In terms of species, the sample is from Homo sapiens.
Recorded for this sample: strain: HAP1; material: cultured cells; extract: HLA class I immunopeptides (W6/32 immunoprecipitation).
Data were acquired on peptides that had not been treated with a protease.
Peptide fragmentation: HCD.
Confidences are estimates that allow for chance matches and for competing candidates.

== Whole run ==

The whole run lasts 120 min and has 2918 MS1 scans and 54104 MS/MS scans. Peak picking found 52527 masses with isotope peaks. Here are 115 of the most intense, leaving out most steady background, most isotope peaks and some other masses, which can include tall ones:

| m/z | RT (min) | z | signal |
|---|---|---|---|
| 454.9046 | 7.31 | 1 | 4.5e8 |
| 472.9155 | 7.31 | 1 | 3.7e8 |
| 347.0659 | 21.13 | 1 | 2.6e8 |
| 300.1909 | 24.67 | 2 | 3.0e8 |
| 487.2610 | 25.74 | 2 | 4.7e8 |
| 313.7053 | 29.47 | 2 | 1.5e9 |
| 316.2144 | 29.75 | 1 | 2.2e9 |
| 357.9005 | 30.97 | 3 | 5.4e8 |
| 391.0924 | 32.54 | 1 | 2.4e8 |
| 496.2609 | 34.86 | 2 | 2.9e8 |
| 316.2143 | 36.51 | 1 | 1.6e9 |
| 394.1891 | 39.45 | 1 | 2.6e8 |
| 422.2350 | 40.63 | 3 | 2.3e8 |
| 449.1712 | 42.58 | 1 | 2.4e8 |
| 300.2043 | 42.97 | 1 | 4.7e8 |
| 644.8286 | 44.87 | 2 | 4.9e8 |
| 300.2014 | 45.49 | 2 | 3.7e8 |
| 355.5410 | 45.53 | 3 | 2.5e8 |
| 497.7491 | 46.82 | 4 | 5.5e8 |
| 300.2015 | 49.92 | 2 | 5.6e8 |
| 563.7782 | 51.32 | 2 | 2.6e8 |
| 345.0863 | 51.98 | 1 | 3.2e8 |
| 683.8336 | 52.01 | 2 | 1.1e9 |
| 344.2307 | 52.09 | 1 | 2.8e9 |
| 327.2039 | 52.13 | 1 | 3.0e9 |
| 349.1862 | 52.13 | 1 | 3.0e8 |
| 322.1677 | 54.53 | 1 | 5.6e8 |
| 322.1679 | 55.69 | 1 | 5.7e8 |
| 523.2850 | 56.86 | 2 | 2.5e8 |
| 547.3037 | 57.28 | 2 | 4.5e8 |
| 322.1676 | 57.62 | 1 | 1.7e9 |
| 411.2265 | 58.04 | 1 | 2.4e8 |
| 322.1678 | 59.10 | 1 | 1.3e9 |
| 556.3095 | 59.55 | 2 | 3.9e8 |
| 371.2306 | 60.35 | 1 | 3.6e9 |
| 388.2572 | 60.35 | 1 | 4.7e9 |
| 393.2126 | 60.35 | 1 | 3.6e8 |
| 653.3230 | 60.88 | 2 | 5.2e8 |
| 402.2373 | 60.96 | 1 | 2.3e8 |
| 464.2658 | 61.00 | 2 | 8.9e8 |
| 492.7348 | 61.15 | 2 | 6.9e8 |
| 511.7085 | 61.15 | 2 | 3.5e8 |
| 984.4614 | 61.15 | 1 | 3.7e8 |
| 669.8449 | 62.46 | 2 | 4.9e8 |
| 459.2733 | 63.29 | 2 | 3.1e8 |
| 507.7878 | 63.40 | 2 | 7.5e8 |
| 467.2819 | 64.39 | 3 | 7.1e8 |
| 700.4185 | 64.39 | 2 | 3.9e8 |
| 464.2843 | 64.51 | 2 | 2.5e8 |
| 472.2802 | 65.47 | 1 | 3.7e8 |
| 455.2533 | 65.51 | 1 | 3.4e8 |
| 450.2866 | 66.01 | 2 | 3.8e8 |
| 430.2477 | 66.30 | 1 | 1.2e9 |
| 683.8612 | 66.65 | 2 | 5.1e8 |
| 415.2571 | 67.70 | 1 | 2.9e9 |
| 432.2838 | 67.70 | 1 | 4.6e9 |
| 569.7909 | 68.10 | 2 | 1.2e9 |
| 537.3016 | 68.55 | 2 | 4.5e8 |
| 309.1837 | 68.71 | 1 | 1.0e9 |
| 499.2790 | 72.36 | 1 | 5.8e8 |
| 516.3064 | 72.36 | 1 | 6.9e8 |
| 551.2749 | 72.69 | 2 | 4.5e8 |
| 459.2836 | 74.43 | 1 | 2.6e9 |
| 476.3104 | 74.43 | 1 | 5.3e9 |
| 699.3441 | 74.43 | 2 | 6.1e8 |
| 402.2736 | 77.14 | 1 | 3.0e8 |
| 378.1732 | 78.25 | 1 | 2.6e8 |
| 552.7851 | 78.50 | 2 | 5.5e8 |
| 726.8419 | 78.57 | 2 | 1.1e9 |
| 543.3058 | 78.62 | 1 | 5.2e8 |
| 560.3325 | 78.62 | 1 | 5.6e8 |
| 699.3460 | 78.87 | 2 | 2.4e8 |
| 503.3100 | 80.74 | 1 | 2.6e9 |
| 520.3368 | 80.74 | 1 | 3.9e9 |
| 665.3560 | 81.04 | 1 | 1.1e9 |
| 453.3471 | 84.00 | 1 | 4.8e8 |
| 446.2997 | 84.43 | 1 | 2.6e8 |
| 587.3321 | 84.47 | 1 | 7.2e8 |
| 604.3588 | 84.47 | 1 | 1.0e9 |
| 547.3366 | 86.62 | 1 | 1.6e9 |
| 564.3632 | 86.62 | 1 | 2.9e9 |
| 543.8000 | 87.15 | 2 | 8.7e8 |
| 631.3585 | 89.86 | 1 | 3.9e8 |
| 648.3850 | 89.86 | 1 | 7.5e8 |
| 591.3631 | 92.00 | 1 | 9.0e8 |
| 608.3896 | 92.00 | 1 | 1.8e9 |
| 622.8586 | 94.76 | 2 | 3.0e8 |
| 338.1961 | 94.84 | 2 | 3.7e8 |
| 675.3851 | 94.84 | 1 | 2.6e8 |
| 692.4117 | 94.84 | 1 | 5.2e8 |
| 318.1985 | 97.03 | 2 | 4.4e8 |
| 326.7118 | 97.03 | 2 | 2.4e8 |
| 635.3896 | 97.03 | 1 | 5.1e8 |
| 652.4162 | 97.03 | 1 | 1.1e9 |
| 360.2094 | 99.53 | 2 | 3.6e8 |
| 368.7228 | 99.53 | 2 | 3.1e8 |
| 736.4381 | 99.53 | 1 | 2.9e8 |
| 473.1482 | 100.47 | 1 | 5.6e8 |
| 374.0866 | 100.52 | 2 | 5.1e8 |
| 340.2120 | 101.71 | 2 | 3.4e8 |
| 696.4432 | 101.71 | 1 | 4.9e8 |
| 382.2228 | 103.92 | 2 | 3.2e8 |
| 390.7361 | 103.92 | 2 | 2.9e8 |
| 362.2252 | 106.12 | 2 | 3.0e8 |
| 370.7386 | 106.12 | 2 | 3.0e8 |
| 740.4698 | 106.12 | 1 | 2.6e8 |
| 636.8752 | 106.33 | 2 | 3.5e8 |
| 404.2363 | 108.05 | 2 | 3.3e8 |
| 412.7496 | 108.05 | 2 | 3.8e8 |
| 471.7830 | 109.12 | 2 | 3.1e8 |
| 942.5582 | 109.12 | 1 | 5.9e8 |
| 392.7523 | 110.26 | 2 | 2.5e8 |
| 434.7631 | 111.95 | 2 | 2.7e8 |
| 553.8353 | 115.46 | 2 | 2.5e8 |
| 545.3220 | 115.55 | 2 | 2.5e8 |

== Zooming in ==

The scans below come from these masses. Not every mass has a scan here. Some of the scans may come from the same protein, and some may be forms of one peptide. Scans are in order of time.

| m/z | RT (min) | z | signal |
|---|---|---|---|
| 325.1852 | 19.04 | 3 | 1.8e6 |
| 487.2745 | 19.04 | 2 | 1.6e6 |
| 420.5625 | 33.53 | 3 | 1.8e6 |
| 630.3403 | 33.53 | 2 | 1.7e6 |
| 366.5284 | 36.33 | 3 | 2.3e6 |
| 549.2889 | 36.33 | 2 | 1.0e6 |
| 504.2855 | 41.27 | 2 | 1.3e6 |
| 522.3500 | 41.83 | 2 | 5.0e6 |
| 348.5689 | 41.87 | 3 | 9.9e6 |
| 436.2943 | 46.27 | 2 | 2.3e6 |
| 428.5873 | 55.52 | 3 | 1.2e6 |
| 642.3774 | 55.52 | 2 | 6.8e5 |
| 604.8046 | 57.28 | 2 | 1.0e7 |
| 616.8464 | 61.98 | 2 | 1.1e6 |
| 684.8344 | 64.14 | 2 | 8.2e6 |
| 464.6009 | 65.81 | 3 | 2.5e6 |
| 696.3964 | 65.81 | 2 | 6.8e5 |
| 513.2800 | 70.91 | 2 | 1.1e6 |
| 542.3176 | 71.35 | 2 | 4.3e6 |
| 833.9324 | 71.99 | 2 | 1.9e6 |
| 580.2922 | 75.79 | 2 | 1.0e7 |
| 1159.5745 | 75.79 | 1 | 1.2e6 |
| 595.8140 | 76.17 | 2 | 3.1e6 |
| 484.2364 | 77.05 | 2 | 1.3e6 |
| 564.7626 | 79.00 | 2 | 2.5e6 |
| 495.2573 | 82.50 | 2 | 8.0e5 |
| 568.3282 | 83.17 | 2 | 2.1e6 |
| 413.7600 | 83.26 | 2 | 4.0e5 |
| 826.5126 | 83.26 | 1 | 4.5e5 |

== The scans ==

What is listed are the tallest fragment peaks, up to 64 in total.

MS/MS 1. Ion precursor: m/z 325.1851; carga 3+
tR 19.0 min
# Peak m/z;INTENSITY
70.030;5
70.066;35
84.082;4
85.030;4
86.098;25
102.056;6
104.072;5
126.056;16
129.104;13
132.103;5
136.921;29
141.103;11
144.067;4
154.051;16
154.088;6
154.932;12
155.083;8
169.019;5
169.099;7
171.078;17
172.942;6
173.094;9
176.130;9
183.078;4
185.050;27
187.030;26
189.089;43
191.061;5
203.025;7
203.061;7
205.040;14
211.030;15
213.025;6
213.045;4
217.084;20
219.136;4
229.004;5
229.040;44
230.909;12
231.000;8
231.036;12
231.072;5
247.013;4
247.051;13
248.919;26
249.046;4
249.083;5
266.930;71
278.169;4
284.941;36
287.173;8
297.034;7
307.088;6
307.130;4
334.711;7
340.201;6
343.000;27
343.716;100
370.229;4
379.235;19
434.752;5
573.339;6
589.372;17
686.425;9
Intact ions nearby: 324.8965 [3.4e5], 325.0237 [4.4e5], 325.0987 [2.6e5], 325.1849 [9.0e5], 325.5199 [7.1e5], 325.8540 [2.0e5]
Rank 1: SEAPGGKKSL
P(correct): 99%
From: Genetic suppressor element 1 (GSE1, Q14687)
Labelled peaks: [(70.066, "imm P"), (84.082, "imm K-NH3"), (86.098, "imm L/I"), (102.056, "imm E"), (132.103, "y1"), (189.089, "a2"), (217.084, "b2"), (219.136, "y2"), (334.711, "y7-H2O²⁺"), (340.201, "PGGK internal"), (343.716, "y7²⁺"), (370.229, "y8-H2O²⁺"), (379.235, "y8²⁺"), (434.752, "y9-H2O²⁺"), (589.372, "y6"), (686.425, "y7")]

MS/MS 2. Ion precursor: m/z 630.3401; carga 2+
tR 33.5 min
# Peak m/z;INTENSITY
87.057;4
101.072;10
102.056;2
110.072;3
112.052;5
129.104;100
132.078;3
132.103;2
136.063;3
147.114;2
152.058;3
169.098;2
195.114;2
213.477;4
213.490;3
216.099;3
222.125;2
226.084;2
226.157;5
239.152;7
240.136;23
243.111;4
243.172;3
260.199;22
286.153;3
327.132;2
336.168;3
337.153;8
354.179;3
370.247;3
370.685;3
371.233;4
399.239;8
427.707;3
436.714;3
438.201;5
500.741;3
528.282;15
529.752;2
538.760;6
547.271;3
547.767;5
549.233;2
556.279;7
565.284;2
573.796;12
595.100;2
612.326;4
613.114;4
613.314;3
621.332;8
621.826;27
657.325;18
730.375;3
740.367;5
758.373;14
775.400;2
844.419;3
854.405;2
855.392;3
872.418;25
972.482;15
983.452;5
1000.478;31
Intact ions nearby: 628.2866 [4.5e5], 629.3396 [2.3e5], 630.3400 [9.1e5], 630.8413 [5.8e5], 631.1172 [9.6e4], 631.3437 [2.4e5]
Rank 1: RELEETNQKL
P(correct): 99%
From: Cerebellar degeneration-related protein 2 (CDR2, Q01850)
Labelled peaks: [(87.057, "imm N"), (101.072, "imm Q"), (102.056, "imm E"), (132.103, "y1"), (216.099, "TN internal"), (243.111, "NQ internal"), (243.172, "y2-NH3"), (260.199, "y2"), (286.153, "b2"), (370.247, "y3-H2O"), (370.685, "b6-H2O²⁺"), (399.239, "b3"), (427.707, "b7-H2O²⁺"), (436.714, "b7²⁺"), (500.741, "b8²⁺"), (528.282, "b4"), (556.279, "b9-NH3²⁺"), (621.332, "prec-H2O²⁺"), (621.826, "prec-NH3²⁺"), (657.325, "b5"), (730.375, "a6"), (740.367, "b6-H2O"), (758.373, "b6"), (844.419, "y7-NH3"), (854.405, "b7-H2O"), (855.392, "b7-NH3"), (872.418, "b7"), (972.482, "a8"), (983.452, "b8-NH3"), (1000.478, "b8")]

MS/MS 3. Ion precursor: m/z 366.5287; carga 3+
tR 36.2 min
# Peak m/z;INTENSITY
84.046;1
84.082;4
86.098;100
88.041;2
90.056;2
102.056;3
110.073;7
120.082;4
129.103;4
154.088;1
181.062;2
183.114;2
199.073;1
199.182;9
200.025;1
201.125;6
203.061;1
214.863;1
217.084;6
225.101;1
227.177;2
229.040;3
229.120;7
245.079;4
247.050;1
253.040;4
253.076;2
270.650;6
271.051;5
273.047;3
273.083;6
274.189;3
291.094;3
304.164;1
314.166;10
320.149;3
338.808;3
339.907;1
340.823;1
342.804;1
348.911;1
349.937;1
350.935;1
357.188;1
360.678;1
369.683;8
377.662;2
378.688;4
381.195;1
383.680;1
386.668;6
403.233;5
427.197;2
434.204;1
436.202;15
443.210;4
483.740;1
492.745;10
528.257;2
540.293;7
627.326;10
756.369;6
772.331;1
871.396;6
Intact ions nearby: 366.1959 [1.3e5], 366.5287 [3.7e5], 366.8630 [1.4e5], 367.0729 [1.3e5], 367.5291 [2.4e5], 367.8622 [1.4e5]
Rank 1: ILDESHERV
P(correct): 99%
From: U6 snRNA-associated Sm-like protein LSm8 (LSM8, O95777)
Labelled peaks: [(84.046, "imm E-H2O"), (86.098, "imm L/I"), (88.041, "imm D"), (102.056, "imm E"), (110.073, "imm H"), (199.073, "ES-H2O internal"), (199.182, "a2"), (201.125, "LD-CO internal"), (217.084, "ES internal"), (225.101, "SH internal"), (227.177, "b2"), (229.120, "LD internal"), (245.079, "DE internal"), (270.650, "y4²⁺"), (274.189, "y2"), (314.166, "y5²⁺"), (369.683, "y6-H2O²⁺"), (378.688, "y6²⁺"), (403.233, "y3"), (427.197, "y7-H2O²⁺"), (436.202, "y7²⁺"), (483.740, "y8-H2O²⁺"), (492.745, "y8²⁺"), (540.293, "y4"), (627.326, "y5"), (756.369, "y6"), (871.396, "y7")]

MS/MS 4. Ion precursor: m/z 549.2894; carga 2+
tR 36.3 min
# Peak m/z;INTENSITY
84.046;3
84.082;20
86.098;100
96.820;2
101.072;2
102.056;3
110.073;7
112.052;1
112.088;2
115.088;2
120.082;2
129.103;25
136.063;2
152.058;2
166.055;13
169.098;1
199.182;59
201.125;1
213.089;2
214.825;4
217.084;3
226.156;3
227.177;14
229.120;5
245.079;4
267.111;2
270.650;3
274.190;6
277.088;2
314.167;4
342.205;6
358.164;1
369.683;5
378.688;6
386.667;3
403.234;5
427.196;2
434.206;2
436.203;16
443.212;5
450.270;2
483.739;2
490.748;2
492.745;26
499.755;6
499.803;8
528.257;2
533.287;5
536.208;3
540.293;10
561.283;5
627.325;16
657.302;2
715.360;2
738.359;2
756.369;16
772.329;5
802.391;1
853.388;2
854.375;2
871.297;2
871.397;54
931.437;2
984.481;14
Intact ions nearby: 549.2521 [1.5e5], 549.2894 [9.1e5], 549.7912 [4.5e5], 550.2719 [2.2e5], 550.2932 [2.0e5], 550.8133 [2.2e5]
Same neutral mass as scan 3, at another charge and at about the same time. Recurring here: that scan's y4²⁺, y5, y5²⁺, y6, y6²⁺, y7, y7²⁺ and y8²⁺.
Rank 1: ILDESHERV
P(correct): 99%
From: U6 snRNA-associated Sm-like protein LSm8 (LSM8, O95777)
Labelled peaks: [(84.046, "imm E-H2O"), (86.098, "imm L/I"), (102.056, "imm E"), (110.073, "imm H"), (112.088, "imm R-NH3"), (199.182, "a2"), (201.125, "LD-CO internal"), (217.084, "ES internal"), (227.177, "b2"), (229.120, "LD internal"), (245.079, "DE internal"), (267.111, "HE internal"), (270.650, "y4²⁺"), (274.190, "y2"), (314.167, "y5²⁺"), (342.205, "b3"), (358.164, "LDE internal"), (369.683, "y6-H2O²⁺"), (378.688, "y6²⁺"), (403.234, "y3"), (427.196, "y7-H2O²⁺"), (436.203, "y7²⁺"), (483.739, "y8-H2O²⁺"), (490.748, "b8²⁺"), (492.745, "y8²⁺"), (540.293, "y4"), (627.325, "y5"), (738.359, "y6-H2O"), (756.369, "y6"), (853.388, "y7-H2O"), (854.375, "y7-NH3"), (871.397, "y7"), (984.481, "y8")]
Likely also present: REQFPGSEM[Oxidation] [z=2] - y1 166.055, y5 536.208, b4 561.283, b6 715.360, b7 802.391, b8 931.437

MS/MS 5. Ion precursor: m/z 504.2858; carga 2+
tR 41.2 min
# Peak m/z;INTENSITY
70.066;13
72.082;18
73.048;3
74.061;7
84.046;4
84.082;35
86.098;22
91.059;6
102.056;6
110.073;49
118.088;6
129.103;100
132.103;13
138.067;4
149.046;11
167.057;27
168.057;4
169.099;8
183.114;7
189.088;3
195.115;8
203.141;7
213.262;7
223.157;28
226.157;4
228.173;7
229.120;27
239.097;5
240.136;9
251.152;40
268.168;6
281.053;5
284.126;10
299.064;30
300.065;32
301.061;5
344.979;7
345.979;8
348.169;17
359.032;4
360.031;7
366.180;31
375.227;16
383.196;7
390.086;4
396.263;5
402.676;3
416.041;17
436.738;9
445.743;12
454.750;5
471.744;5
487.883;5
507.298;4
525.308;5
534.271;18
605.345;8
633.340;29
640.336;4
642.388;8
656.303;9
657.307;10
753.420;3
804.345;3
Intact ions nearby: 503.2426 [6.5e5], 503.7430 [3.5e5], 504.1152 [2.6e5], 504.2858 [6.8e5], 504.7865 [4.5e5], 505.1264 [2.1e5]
Rank 1: HLDPAVKEV
P(correct): 99%
From: Pre-mRNA-processing factor 17 (CDC40, O60508)
Labelled peaks: [(70.066, "imm P"), (72.082, "imm V"), (84.046, "imm E-H2O"), (84.082, "imm K-NH3"), (86.098, "imm L/I"), (102.056, "imm E"), (110.073, "imm H"), (118.088, "y1"), (169.099, "PA internal"), (223.157, "a2"), (228.173, "VK internal"), (229.120, "y2-H2O"), (251.152, "b2"), (268.168, "PAV internal"), (284.126, "DPA internal"), (348.169, "b3-H2O"), (366.180, "b3"), (375.227, "y3"), (383.196, "DPAV internal"), (396.263, "PAVK internal"), (436.738, "b8-H2O²⁺"), (445.743, "b8²⁺"), (525.308, "PAVKE internal"), (534.271, "b5"), (605.345, "a6"), (633.340, "b6"), (642.388, "y6")]

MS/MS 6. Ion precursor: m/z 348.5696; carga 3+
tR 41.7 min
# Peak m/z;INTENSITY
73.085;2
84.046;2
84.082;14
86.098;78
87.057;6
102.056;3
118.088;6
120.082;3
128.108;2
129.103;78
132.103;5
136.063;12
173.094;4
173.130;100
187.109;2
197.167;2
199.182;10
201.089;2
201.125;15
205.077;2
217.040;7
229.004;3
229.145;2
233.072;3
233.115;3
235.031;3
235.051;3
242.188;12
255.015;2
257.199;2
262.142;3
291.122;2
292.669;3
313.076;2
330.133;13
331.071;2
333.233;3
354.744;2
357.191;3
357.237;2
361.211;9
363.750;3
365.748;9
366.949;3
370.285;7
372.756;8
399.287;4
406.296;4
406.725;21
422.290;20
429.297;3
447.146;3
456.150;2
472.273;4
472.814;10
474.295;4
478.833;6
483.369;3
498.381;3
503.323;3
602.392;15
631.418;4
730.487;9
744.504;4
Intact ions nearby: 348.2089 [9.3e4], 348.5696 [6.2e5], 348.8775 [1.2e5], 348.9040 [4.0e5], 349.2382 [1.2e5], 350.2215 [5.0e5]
Rank 1: SLIKKIKDV
P(correct): 99%
From: Src kinase-associated phosphoprotein 2 (SKAP2, O75563)
Labelled peaks: [(84.082, "imm K-NH3"), (86.098, "imm L/I"), (118.088, "y1"), (173.130, "a2"), (201.125, "b2"), (233.115, "y2"), (242.188, "IK internal"), (257.199, "KK internal"), (357.237, "y6-NH3²⁺"), (361.211, "y3"), (365.748, "y6²⁺"), (370.285, "IKK internal"), (406.296, "b7²⁺"), (422.290, "y7²⁺"), (474.295, "y4"), (478.833, "y8²⁺"), (483.369, "LIKK internal"), (498.381, "KKIK internal"), (602.392, "y5"), (730.487, "y6")]

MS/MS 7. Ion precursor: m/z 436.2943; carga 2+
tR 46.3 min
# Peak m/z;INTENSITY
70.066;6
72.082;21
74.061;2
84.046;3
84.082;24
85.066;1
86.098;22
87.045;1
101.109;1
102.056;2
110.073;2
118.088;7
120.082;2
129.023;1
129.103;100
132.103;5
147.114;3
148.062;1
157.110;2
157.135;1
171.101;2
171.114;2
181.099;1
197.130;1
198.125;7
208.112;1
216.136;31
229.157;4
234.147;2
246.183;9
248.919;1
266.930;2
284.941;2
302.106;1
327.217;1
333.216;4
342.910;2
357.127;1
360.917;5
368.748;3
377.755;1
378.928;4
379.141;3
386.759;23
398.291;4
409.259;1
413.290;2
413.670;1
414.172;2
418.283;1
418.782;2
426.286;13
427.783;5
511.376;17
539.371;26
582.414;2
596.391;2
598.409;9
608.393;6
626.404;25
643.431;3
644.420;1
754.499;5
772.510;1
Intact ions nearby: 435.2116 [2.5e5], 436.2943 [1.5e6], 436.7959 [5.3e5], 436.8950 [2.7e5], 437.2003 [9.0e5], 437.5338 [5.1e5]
Rank 1: RLGVISKV
P(correct): 99%
From: E3 ubiquitin-protein ligase HECTD1 (HECTD1, Q9ULT8)
Labelled peaks: [(72.082, "imm V"), (84.082, "imm K-NH3"), (86.098, "imm L/I"), (101.109, "imm K"), (118.088, "y1"), (229.157, "y2-NH3"), (246.183, "y2"), (327.217, "b3"), (333.216, "y3"), (368.748, "b7-H2O²⁺"), (377.755, "b7²⁺"), (398.291, "a4"), (409.259, "b4-NH3"), (426.286, "b4"), (427.783, "prec-NH3²⁺"), (511.376, "a5"), (539.371, "b5"), (598.409, "a6"), (608.393, "b6-H2O"), (626.404, "b6"), (754.499, "b7")]

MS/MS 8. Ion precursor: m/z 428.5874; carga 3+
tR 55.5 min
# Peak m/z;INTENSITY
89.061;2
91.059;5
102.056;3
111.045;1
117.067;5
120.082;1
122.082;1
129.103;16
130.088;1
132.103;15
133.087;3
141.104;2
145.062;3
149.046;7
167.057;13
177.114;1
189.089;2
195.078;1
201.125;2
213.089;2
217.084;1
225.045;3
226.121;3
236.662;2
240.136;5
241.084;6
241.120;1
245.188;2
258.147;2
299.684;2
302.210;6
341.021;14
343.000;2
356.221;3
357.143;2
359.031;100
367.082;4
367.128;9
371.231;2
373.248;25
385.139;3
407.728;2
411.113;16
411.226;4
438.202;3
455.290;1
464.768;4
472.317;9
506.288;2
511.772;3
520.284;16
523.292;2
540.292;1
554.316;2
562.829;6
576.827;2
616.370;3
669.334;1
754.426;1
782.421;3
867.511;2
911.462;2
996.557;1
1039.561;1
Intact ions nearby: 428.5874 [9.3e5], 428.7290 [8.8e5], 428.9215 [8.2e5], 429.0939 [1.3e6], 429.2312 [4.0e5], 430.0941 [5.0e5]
Rank 1: KELESARPQLL
P(correct): 99%
From: Sterile alpha motif domain-containing protein 11 (SAMD11, Q96NU1)
Labelled peaks: [(102.056, "imm E"), (132.103, "y1"), (177.114, "b3-H2O²⁺"), (240.136, "b2-H2O"), (241.120, "b2-NH3"), (245.188, "y2"), (258.147, "b2"), (356.221, "y3-NH3"), (371.231, "b3"), (373.248, "y3"), (407.728, "b7²⁺"), (511.772, "b9-NH3²⁺"), (520.284, "b9²⁺"), (576.827, "b10²⁺"), (1039.561, "b9")]

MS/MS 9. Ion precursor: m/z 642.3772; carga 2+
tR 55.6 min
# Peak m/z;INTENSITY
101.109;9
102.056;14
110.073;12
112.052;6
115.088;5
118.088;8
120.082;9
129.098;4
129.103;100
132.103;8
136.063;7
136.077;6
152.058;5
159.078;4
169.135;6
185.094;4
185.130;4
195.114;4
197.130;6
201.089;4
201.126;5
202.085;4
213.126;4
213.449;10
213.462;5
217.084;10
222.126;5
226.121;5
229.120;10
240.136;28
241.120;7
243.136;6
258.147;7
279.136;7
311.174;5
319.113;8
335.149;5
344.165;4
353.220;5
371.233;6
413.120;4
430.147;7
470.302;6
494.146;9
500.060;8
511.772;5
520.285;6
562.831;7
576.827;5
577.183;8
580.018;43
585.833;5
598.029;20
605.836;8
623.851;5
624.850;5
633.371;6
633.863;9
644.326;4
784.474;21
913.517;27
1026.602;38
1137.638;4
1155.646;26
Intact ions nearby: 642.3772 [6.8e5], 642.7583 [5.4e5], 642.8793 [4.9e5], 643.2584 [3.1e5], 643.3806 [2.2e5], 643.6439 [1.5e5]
Same neutral mass as scan 8, in a different charge state and at about the same time. Shared peaks include that scan's b2, b3, b9²⁺, b10²⁺ and y1.
Rank 1: KELESARPQLL
P(correct): 99%
From: Sterile alpha motif domain-containing protein 11 (SAMD11, Q96NU1)
Labelled peaks: [(101.109, "a1"), (102.056, "imm E"), (132.103, "y1"), (240.136, "b2-H2O"), (241.120, "b2-NH3"), (258.147, "b2"), (353.220, "b3-H2O"), (371.233, "b3"), (470.302, "y4"), (511.772, "b9-NH3²⁺"), (520.285, "b9²⁺"), (576.827, "b10²⁺"), (633.371, "prec-H2O²⁺"), (633.863, "prec-NH3²⁺"), (784.474, "y7"), (913.517, "y8"), (1026.602, "y9"), (1137.638, "y10-H2O"), (1155.646, "y10")]

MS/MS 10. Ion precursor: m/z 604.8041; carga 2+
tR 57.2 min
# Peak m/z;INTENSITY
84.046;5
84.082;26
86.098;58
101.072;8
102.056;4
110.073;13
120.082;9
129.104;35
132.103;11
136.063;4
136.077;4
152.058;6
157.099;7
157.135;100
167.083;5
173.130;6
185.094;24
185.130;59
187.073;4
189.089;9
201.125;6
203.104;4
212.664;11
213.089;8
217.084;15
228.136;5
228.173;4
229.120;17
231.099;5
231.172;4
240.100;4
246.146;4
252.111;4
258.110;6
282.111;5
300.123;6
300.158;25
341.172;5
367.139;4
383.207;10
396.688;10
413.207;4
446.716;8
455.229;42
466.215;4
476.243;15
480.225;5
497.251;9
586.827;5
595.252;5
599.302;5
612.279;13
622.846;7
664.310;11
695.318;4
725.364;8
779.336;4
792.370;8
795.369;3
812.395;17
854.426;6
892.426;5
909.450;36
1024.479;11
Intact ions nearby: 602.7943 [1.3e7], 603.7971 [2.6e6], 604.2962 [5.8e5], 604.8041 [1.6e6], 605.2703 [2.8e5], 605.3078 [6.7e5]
Rank 1: ALDPSLDNHQV
P(correct): 99%
From: Pre-mRNA-processing factor 17 (CDC40, O60508)
Labelled peaks: [(84.046, "imm Q-NH3"), (86.098, "imm L/I"), (101.072, "imm Q"), (110.073, "imm H"), (157.099, "PS-CO internal"), (157.135, "a2"), (167.083, "PS-H2O internal"), (173.130, "SL-CO internal"), (185.094, "PS internal"), (185.130, "b2"), (201.125, "SL internal"), (213.089, "DP internal"), (228.136, "y2-H2O"), (229.120, "y2-NH3"), (246.146, "y2"), (252.111, "NH internal"), (282.111, "DPS-H2O internal"), (300.123, "DPS internal"), (300.158, "b3"), (367.139, "DNH internal"), (383.207, "y3"), (413.207, "LDPS internal"), (446.716, "y8-NH3²⁺"), (455.229, "y8²⁺"), (480.225, "y4-NH3"), (497.251, "y4"), (595.252, "y5-NH3"), (612.279, "y5"), (664.310, "PSLDNH internal"), (725.364, "y6"), (795.369, "y7-NH3"), (812.395, "y7"), (892.426, "y8-NH3"), (909.450, "y8"), (1024.479, "y9")]

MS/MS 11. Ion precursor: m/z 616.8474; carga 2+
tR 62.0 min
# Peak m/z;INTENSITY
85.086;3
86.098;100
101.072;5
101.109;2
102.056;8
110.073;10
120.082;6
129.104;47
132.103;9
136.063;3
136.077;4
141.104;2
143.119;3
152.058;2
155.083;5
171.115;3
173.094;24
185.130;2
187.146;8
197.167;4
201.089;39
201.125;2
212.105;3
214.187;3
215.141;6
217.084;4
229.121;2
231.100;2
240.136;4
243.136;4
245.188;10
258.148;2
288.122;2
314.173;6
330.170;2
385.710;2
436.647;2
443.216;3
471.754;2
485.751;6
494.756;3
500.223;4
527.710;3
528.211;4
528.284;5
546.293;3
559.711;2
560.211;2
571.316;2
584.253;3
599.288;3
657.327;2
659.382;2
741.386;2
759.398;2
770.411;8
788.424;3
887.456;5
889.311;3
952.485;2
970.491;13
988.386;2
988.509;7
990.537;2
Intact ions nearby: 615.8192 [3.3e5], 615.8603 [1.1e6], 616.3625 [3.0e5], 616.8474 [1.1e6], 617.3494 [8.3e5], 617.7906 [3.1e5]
Rank 1: AELEKSTQTIL
P(correct): 99%
From: Genetic suppressor element 1 (GSE1, Q14687)
Labelled peaks: [(86.098, "imm L/I"), (101.072, "imm Q"), (101.109, "imm K"), (102.056, "imm E"), (132.103, "y1"), (173.094, "a2"), (187.146, "TI-CO internal"), (201.089, "b2"), (215.141, "TI internal"), (240.136, "EK-H2O internal"), (243.136, "EL internal"), (245.188, "y2"), (258.148, "EK internal"), (314.173, "b3"), (443.216, "b4"), (485.751, "b9-H2O²⁺"), (494.756, "b9²⁺"), (571.316, "b5"), (741.386, "b7-H2O"), (759.398, "b7"), (887.456, "b8"), (970.491, "b9-H2O"), (988.509, "b9")]

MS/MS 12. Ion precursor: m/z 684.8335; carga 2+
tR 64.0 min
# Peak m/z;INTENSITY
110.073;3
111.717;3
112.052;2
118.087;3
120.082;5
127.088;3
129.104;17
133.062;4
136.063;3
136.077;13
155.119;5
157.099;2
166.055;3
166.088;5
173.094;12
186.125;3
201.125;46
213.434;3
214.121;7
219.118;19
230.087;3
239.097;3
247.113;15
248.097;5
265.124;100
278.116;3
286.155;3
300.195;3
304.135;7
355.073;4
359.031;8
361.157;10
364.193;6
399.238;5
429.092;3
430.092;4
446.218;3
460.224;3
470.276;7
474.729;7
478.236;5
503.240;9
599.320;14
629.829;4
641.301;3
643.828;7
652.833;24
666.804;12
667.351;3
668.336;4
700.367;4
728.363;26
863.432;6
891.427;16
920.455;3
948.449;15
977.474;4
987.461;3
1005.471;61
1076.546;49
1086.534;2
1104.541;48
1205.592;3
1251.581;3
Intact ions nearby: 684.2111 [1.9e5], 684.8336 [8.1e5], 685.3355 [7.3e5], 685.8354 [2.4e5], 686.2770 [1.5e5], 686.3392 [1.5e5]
Rank 1: REIAEEYGGVM[Oxidation]V
P(correct): 99%
From: Vigilin (HDLBP, Q00341)
Labelled peaks: [(118.087, "y1"), (129.104, "GV-CO internal"), (136.077, "imm Y"), (157.099, "GV internal"), (201.125, "y2-CH4SO"), (214.121, "GGV internal"), (247.113, "y2-H2O"), (265.124, "y2"), (278.116, "YGG internal"), (286.155, "b2"), (300.195, "y3-CH4SO"), (304.135, "GVM[Oxidation] internal"), (361.157, "GGVM[Oxidation] internal"), (364.193, "y3"), (399.238, "b3"), (446.218, "b7²⁺"), (470.276, "b4"), (474.729, "b8²⁺"), (478.236, "y5"), (503.240, "b9²⁺"), (599.320, "b5"), (641.301, "y6"), (652.833, "prec-CH4SO²⁺"), (700.367, "a6"), (728.363, "b6"), (863.432, "a7"), (891.427, "b7"), (920.455, "a8"), (948.449, "b8"), (977.474, "a9"), (987.461, "b9-H2O"), (1005.471, "b9"), (1076.546, "a10"), (1086.534, "b10-H2O"), (1104.541, "b10"), (1251.581, "b11")]

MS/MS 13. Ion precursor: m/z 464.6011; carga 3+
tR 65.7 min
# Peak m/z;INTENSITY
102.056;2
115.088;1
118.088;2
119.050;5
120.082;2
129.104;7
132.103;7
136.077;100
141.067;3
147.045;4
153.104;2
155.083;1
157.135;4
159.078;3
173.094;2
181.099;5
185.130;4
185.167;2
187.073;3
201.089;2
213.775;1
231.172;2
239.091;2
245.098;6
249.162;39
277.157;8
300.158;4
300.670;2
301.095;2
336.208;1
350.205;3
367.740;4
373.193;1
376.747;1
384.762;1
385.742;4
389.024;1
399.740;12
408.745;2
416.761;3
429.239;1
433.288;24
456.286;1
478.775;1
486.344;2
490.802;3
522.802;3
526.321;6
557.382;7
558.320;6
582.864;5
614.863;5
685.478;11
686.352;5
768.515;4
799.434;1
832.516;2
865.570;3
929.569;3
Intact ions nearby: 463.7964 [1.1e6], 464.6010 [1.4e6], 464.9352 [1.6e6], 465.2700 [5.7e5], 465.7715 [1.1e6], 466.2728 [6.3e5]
Rank 1: YLADPM[Oxidation]KARVVL
P(correct): 99%
From: Signal recognition particle 9 kDa protein (SRP9, P49458)
Labelled peaks: [(132.103, "y1"), (136.077, "imm Y"), (157.135, "LA-CO internal"), (159.078, "AD-CO internal"), (185.130, "LA internal"), (187.073, "AD internal"), (231.172, "y2"), (245.098, "PM[Oxidation] internal"), (249.162, "a2"), (277.157, "b2"), (300.158, "LAD internal"), (373.193, "PM[Oxidation]K internal"), (384.762, "y7-CH4SO²⁺"), (416.761, "y7²⁺"), (486.344, "y4"), (490.802, "y9-CH4SO²⁺"), (522.802, "y9²⁺"), (526.321, "y10-CH4SO²⁺"), (557.382, "y5"), (558.320, "y10²⁺"), (582.864, "y11-CH4SO²⁺"), (614.863, "y11²⁺"), (685.478, "y6"), (768.515, "y7-CH4SO"), (832.516, "y7"), (865.570, "y8-CH4SO"), (929.569, "y8")]

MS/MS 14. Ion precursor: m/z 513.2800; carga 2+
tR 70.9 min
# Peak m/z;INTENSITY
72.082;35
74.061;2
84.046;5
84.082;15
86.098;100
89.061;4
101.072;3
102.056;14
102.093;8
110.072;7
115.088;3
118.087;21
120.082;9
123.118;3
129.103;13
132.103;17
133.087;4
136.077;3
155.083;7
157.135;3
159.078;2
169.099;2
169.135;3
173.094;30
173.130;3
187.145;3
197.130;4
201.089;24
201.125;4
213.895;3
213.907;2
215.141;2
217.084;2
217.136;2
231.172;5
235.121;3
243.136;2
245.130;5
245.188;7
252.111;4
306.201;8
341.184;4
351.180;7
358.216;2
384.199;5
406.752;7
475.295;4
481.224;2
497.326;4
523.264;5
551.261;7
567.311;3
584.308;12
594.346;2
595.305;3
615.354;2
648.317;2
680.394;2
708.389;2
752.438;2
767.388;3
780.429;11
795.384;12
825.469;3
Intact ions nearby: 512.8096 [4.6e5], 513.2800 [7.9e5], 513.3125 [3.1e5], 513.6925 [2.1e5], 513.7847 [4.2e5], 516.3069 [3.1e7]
Rank 1: AEVNHPFIV
P(correct): 99%
From: Ribosomal protein S6 kinase alpha-2 (RPS6KA2, Q15349)
Labelled peaks: [(72.082, "imm V"), (84.046, "imm E-H2O"), (86.098, "imm L/I"), (102.056, "imm E"), (110.072, "imm H"), (118.087, "y1"), (120.082, "imm F"), (173.094, "a2"), (201.089, "b2"), (217.136, "PF-CO internal"), (231.172, "y2"), (235.121, "HP internal"), (245.130, "PF internal"), (252.111, "NH internal"), (351.180, "VNH internal"), (358.216, "PFI internal"), (475.295, "y4"), (523.264, "a5"), (551.261, "b5"), (648.317, "b6"), (767.388, "a7"), (795.384, "b7"), (825.469, "y7")]

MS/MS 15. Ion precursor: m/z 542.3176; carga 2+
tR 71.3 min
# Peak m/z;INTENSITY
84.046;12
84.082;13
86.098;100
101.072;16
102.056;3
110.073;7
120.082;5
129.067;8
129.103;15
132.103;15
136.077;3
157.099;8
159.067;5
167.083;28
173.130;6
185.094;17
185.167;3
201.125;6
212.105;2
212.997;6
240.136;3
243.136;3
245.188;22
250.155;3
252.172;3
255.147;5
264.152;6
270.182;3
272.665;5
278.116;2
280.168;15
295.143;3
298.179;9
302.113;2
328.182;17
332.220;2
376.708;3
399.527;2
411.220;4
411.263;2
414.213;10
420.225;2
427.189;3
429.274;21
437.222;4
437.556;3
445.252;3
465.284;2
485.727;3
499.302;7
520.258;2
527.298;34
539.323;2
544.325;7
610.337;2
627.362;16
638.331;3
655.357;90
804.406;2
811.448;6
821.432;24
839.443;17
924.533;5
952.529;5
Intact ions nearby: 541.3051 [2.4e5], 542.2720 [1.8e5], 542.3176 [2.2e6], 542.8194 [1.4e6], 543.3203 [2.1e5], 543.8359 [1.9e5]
Rank 1: REAGIQPSLL
P(correct): 99%
From: Melanotransferrin (MELTF, P08582)
Labelled peaks: [(84.046, "imm E-H2O"), (86.098, "imm L/I"), (101.072, "imm Q"), (102.056, "imm E"), (129.067, "AG internal"), (132.103, "y1"), (157.099, "PS-CO internal"), (167.083, "PS-H2O internal"), (173.130, "SL-CO internal"), (185.094, "PS internal"), (201.125, "SL internal"), (245.188, "y2"), (255.147, "b5-H2O²⁺"), (264.152, "b5²⁺"), (280.168, "PSL-H2O internal"), (298.179, "PSL internal"), (328.182, "b6²⁺"), (332.220, "y3"), (376.708, "b7²⁺"), (411.220, "b8-H2O²⁺"), (411.263, "y4-H2O"), (414.213, "b4"), (420.225, "b8²⁺"), (429.274, "y4"), (499.302, "a5"), (527.298, "b5"), (539.323, "y5-H2O"), (627.362, "a6"), (638.331, "b6-NH3"), (655.357, "b6"), (811.448, "a8"), (821.432, "b8-H2O"), (839.443, "b8"), (924.533, "a9"), (952.529, "b9")]

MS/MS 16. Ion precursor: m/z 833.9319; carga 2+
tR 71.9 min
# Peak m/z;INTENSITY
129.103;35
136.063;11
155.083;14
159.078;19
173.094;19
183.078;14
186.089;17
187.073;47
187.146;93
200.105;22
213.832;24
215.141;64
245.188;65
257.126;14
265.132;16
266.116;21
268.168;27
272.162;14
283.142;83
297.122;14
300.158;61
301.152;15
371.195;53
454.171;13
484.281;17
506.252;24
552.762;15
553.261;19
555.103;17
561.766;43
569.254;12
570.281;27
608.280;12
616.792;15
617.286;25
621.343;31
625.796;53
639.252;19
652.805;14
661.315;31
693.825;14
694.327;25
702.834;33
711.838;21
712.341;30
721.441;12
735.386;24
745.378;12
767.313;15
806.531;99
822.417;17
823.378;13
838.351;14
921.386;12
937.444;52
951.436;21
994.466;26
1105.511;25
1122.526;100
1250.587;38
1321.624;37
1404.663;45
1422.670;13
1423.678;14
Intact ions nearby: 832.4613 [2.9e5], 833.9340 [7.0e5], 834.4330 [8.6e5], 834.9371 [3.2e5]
Rank 1: GEIAIHNSDGQQATIL
P(correct): 99%
From: E3 ubiquitin-protein ligase HECTD1 (HECTD1, Q9ULT8)
Labelled peaks: [(155.083, "AT-H2O internal"), (159.078, "a2"), (173.094, "AT internal"), (186.089, "GQ internal"), (187.073, "b2"), (187.146, "TI-CO internal"), (200.105, "QA internal"), (215.141, "TI internal"), (245.188, "y2"), (257.126, "QQ internal"), (272.162, "a3"), (283.142, "QAT-H2O internal"), (300.158, "b3"), (301.152, "QAT internal"), (371.195, "b4"), (454.171, "HNSD internal"), (484.281, "b5"), (552.762, "b11-H2O²⁺"), (553.261, "b11-H2O²⁺ isotope"), (561.766, "b11²⁺"), (616.792, "b12-H2O²⁺"), (617.286, "b12-NH3²⁺"), (621.343, "b6"), (625.796, "b12²⁺"), (652.805, "b13-NH3²⁺"), (661.315, "b13²⁺"), (702.834, "b14-H2O²⁺"), (711.838, "b14²⁺"), (712.341, "b14²⁺ isotope"), (735.386, "b7"), (822.417, "b8"), (937.444, "b9"), (994.466, "b10"), (1122.526, "b11"), (1250.587, "b12"), (1321.624, "b13"), (1404.663, "b14-H2O"), (1422.670, "b14"), (1423.678, "b14 isotope")]

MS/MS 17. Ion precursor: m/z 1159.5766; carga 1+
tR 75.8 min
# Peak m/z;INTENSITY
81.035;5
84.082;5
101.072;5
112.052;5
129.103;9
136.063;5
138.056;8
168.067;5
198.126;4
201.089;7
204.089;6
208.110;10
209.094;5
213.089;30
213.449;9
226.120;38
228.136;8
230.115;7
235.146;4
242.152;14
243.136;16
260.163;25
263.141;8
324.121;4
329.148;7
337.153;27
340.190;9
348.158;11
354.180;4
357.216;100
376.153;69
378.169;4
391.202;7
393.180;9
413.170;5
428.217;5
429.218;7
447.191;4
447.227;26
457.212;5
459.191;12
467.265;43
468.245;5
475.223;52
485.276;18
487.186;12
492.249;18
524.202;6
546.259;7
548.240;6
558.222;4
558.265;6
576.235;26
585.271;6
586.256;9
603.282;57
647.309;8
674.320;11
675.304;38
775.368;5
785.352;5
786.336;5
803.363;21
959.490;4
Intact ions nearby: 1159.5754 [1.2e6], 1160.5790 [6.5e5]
Rank 1: AEPDYVQPQL
P(correct): 99%
From: PHD finger protein 12 (PHF12, Q96QT6)
Labelled peaks: [(101.072, "imm Q"), (201.089, "b2"), (242.152, "y2-H2O"), (260.163, "y2"), (354.180, "QPQ internal"), (357.216, "y3"), (376.153, "PDY internal"), (378.169, "DYV internal"), (391.202, "YVQ internal"), (413.170, "b4"), (467.265, "y4-H2O"), (475.223, "PDYV internal"), (485.276, "y4"), (548.240, "a5"), (558.222, "b5-H2O"), (576.235, "b5"), (603.282, "PDYVQ internal"), (647.309, "a6"), (675.304, "b6"), (775.368, "a7"), (785.352, "b7-H2O"), (786.336, "b7-NH3"), (803.363, "b7"), (959.490, "y8")]

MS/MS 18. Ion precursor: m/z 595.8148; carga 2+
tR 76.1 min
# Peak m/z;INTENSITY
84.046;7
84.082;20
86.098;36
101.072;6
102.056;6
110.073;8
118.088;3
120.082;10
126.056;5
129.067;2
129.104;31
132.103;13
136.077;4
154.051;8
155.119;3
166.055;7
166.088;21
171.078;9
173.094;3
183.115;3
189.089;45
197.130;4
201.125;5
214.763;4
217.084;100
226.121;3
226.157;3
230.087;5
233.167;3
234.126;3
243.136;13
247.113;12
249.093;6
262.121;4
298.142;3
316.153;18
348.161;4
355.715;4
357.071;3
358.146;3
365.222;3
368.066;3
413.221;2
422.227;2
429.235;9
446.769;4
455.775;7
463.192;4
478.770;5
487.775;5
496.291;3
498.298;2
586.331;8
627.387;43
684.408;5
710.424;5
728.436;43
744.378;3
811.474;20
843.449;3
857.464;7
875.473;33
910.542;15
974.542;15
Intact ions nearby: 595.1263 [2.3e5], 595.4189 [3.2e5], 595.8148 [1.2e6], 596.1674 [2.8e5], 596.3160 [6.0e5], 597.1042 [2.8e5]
Rank 1: SEVM[Oxidation]TPRIEL
P(correct): 99%
From: Inosine-5'-monophosphate dehydrogenase 1 (IMPDH1, P20839)
Labelled peaks: [(84.046, "imm E-H2O"), (86.098, "imm L/I"), (102.056, "imm E"), (132.103, "y1"), (189.089, "a2"), (217.084, "b2"), (243.136, "y2-H2O"), (247.113, "VM[Oxidation] internal"), (249.093, "M[Oxidation]T internal"), (298.142, "b3-H2O"), (316.153, "b3"), (348.161, "VM[Oxidation]T internal"), (355.715, "y6-H2O²⁺"), (429.235, "y7-H2O²⁺"), (455.775, "y8-CH4SO²⁺"), (463.192, "b4"), (478.770, "y8-H2O²⁺"), (487.775, "y8²⁺"), (496.291, "PRIE internal"), (627.387, "y5"), (710.424, "y6-H2O"), (728.436, "y6"), (811.474, "y7-CH4SO"), (857.464, "y7-H2O"), (875.473, "y7"), (910.542, "y8-CH4SO"), (974.542, "y8")]

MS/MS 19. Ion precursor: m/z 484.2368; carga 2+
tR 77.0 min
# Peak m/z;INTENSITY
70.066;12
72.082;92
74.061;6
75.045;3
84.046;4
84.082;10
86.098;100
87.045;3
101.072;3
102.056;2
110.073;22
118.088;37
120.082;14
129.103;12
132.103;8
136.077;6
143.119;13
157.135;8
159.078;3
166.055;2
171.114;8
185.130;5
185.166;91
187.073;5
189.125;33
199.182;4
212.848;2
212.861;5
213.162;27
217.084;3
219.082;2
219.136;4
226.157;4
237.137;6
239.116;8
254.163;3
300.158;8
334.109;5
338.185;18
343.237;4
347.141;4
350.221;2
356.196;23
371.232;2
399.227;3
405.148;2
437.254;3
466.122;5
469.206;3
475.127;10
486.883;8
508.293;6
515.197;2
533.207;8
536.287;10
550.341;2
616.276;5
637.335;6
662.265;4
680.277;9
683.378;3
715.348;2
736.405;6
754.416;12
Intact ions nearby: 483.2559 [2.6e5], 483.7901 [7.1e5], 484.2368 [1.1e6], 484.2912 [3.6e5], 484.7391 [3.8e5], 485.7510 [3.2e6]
Rank 1: GEM[Oxidation]AGAFVAV
P(correct): 99%
From: High affinity copper uptake protein 1 (SLC31A1, O15431)
Labelled peaks: [(72.082, "imm V"), (84.046, "imm E-H2O"), (102.056, "imm E"), (118.088, "y1"), (120.082, "imm F"), (159.078, "a2"), (171.114, "y2-H2O"), (187.073, "b2"), (189.125, "y2"), (334.109, "b3"), (347.141, "M[Oxidation]AGA internal"), (405.148, "b4"), (469.206, "b6-CH4SO"), (515.197, "b6-H2O"), (533.207, "b6"), (616.276, "b7-CH4SO"), (662.265, "b7-H2O"), (680.277, "b7"), (715.348, "b8-CH4SO")]
Likely also present: LVADLVHTV [z=2] - b2 213.162, y2 219.136, y3 356.196, b4 399.227, y6 683.378, y7 754.416

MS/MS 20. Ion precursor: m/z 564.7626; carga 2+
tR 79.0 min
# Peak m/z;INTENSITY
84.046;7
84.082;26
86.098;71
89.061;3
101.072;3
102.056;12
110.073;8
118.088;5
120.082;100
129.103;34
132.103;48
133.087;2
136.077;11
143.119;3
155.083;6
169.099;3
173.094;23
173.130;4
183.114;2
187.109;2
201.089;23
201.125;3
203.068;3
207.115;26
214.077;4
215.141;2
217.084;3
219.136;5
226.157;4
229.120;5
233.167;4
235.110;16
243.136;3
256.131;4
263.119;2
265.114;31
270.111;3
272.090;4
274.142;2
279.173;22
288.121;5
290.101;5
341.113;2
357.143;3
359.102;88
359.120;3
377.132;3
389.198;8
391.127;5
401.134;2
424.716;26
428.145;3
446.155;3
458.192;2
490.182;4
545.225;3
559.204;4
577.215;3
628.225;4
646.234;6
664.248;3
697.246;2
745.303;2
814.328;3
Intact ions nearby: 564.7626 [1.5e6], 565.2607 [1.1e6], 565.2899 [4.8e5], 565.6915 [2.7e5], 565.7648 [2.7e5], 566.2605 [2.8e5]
Rank 1: AESSDSSVSFI
P(correct): 99%
From: E3 ubiquitin-protein ligase listerin (LTN1, O94822)
Labelled peaks: [(84.046, "imm E-H2O"), (86.098, "imm L/I"), (102.056, "imm E"), (120.082, "imm F"), (132.103, "y1"), (169.099, "SV-H2O internal"), (173.094, "a2"), (187.109, "SV internal"), (201.089, "b2"), (203.068, "SD internal"), (207.115, "SF-CO internal"), (217.084, "ES internal"), (235.110, "SF internal"), (256.131, "SSV-H2O internal"), (270.111, "b3-H2O"), (272.090, "SSD-H2O internal"), (274.142, "SSV internal"), (279.173, "y2"), (288.121, "b3"), (290.101, "SSD internal"), (357.143, "b4-H2O"), (377.132, "SSDS internal"), (490.182, "b5"), (559.204, "b6-H2O"), (577.215, "b6"), (646.234, "b7-H2O"), (664.248, "b7"), (745.303, "b8-H2O")]

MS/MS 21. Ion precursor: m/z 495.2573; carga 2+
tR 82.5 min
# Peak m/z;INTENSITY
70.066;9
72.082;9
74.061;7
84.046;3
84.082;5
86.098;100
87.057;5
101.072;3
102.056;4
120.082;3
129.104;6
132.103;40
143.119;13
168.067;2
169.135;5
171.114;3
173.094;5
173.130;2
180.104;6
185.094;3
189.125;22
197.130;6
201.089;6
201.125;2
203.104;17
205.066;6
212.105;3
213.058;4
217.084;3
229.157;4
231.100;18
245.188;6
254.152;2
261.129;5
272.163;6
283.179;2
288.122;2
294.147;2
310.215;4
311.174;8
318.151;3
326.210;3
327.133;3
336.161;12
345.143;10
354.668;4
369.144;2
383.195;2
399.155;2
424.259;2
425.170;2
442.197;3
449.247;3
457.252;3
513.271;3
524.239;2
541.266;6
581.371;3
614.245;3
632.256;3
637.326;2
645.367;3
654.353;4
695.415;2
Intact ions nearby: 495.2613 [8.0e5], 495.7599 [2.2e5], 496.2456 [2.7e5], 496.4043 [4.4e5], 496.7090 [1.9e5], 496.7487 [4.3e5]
Rank 1: TENPVIM[Oxidation]GL
P(correct): 99%
From: Probable ATP-dependent RNA helicase DDX6 (DDX6, P26196)
Labelled peaks: [(70.066, "imm P"), (72.082, "imm V"), (74.061, "a1"), (84.046, "imm E-H2O"), (86.098, "imm L/I"), (87.057, "imm N"), (102.056, "imm E"), (132.103, "y1"), (169.135, "PV-CO internal"), (171.114, "y2-H2O"), (189.125, "y2"), (197.130, "PV internal"), (203.104, "a2"), (205.066, "M[Oxidation]G internal"), (212.105, "NP internal"), (231.100, "b2"), (261.129, "IM[Oxidation] internal"), (272.163, "y3-CH4SO"), (310.215, "PVI internal"), (311.174, "NPV internal"), (318.151, "y3-H2O"), (327.133, "b3-H2O"), (336.161, "y3"), (345.143, "b3"), (424.259, "NPVI internal"), (425.170, "b4-NH3"), (442.197, "b4"), (449.247, "y4"), (457.252, "PVIM[Oxidation] internal"), (513.271, "a5"), (524.239, "b5-NH3"), (541.266, "b5"), (581.371, "y6-CH4SO"), (637.326, "b6-NH3"), (645.367, "y6"), (654.353, "b6"), (695.415, "y7-CH4SO")]

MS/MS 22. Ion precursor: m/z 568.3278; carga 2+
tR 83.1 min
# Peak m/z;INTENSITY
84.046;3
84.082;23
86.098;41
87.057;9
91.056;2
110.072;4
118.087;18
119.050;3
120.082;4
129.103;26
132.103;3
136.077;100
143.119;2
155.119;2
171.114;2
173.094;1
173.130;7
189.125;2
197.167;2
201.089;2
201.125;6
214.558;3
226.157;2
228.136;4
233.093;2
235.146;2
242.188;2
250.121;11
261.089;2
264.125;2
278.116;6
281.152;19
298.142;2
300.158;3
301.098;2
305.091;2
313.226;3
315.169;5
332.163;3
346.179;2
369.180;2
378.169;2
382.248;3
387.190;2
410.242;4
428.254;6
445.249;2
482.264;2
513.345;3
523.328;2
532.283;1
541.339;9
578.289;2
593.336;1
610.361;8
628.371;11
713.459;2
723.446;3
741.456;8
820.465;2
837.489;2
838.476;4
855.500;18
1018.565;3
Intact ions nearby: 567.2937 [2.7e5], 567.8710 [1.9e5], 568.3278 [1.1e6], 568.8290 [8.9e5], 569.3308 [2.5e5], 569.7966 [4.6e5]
Rank 1: KLADISINYV
P(correct): 99%
From: E3 ubiquitin-protein ligase listerin (LTN1, O94822)
Labelled peaks: [(84.082, "imm K-NH3"), (86.098, "imm L/I"), (87.057, "imm N"), (118.087, "y1"), (136.077, "imm Y"), (173.130, "IS-CO internal"), (201.125, "IS internal"), (228.136, "IN internal"), (242.188, "b2"), (250.121, "NY-CO internal"), (278.116, "NY internal"), (281.152, "y2"), (300.158, "LAD internal"), (313.226, "b3"), (315.169, "SIN internal"), (378.169, "y3-NH3"), (387.190, "ADIS internal"), (410.242, "b4-H2O"), (428.254, "b4"), (513.345, "a5"), (523.328, "b5-H2O"), (541.339, "b5"), (578.289, "y5-NH3"), (610.361, "b6-H2O"), (628.371, "b6"), (713.459, "a7"), (723.446, "b7-H2O"), (741.456, "b7"), (837.489, "b8-H2O"), (838.476, "b8-NH3"), (855.500, "b8"), (1018.565, "b9")]

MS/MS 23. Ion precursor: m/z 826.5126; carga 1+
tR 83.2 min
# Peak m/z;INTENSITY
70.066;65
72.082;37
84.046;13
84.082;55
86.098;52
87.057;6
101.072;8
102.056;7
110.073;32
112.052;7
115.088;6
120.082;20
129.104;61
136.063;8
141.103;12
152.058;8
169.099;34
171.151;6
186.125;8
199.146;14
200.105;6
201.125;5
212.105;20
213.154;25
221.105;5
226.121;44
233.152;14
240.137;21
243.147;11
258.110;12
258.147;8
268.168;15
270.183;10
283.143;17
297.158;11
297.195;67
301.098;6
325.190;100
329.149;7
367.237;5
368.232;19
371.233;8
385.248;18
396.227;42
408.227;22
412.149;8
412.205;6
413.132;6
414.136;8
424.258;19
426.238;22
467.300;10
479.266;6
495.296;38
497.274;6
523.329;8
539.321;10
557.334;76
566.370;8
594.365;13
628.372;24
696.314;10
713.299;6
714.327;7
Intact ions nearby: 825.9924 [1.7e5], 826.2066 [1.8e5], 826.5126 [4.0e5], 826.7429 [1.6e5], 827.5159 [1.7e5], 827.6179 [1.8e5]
Rank 1: VVAPAGVTL
P(correct): 98%
From: Inosine-5'-monophosphate dehydrogenase 1 (IMPDH1, P20839)
Labelled peaks: [(70.066, "imm P"), (72.082, "imm V"), (86.098, "imm L/I"), (171.151, "a2"), (199.146, "b2"), (226.121, "PAG internal"), (233.152, "y2"), (240.137, "APA internal"), (258.147, "GVT internal"), (268.168, "VAP internal"), (270.183, "b3"), (297.158, "APAG internal"), (325.190, "PAGV internal"), (367.237, "b4"), (371.233, "y4-H2O"), (426.238, "PAGVT internal"), (467.300, "a6"), (495.296, "b6"), (539.321, "y6-H2O"), (557.334, "y6"), (566.370, "a7"), (594.365, "b7"), (628.372, "y7")]

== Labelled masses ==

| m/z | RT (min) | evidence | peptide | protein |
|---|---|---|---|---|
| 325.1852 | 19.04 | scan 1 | SEAPGGKKSL | GSE1 |
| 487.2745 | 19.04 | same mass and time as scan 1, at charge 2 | SEAPGGKKSL | GSE1 |
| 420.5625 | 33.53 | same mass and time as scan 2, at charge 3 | RELEETNQKL | CDR2 |
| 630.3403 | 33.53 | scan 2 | RELEETNQKL | CDR2 |
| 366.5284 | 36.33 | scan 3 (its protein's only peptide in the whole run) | ILDESHERV | LSM8 (rests on one peptide) |
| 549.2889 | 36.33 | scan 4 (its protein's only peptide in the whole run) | ILDESHERV | LSM8 (rests on one peptide) |
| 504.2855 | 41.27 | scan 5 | HLDPAVKEV | CDC40 |
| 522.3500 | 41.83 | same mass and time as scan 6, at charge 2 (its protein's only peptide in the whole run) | SLIKKIKDV | SKAP2 (rests on one peptide) |
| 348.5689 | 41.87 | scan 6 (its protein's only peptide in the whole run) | SLIKKIKDV | SKAP2 (rests on one peptide) |
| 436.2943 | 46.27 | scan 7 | RLGVISKV | HECTD1 |
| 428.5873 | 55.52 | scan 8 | KELESARPQLL | SAMD11 |
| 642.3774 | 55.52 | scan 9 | KELESARPQLL | SAMD11 |
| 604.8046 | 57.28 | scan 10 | ALDPSLDNHQV | CDC40 |
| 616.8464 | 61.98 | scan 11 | AELEKSTQTIL | GSE1 |
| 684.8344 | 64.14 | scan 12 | REIAEEYGGVM[Oxidation]V | HDLBP |
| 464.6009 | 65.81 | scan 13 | YLADPM[Oxidation]KARVVL | SRP9 |
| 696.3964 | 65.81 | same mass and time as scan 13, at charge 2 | YLADPM[Oxidation]KARVVL | SRP9 |
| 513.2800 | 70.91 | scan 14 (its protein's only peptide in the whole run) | AEVNHPFIV | RPS6KA2 (rests on one peptide) |
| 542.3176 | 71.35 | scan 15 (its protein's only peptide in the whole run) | REAGIQPSLL | MELTF (rests on one peptide) |
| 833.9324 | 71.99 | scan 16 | GEIAIHNSDGQQATIL | HECTD1 |
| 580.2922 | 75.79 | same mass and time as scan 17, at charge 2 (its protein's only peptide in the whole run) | AEPDYVQPQL | PHF12 (rests on one peptide) |
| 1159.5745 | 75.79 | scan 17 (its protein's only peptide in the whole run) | AEPDYVQPQL | PHF12 (rests on one peptide) |
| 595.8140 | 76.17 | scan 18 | SEVM[Oxidation]TPRIEL | IMPDH1 |
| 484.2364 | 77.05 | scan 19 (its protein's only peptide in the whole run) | GEM[Oxidation]AGAFVAV | SLC31A1 (rests on one peptide) |
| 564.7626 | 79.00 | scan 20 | AESSDSSVSFI | LTN1 |
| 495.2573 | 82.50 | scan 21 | TENPVIM[Oxidation]GL | DDX6 |
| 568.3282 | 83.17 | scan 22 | KLADISINYV | LTN1 |
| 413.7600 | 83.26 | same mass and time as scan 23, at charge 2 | VVAPAGVTL | IMPDH1 |
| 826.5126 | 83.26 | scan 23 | VVAPAGVTL | IMPDH1 |

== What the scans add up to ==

- Scans 1 and 11: 2 peptides of Genetic suppressor element 1 (GSE1, Q14687). These scans cover residues 676-686 and 977-986 of its 1217 residues.
- Scans 5 and 10: 2 peptides of Pre-mRNA-processing factor 17 (CDC40, O60508). These scans cover residues 71-79 and 138-148 of its 579 residues.
- Scans 7 and 16: 2 peptides of E3 ubiquitin-protein ligase HECTD1 (HECTD1, Q9ULT8). These scans cover residues 617-624 and 766-781 of its 2610 residues.
- Scans 18 and 23: 2 peptides of Inosine-5'-monophosphate dehydrogenase 1 (IMPDH1, P20839). These scans cover residues 176-194 of its 514 residues.
- Scans 20 and 22: 2 peptides of E3 ubiquitin-protein ligase listerin (LTN1, O94822). These scans cover residues 596-605 and 813-823 of its 1766 residues.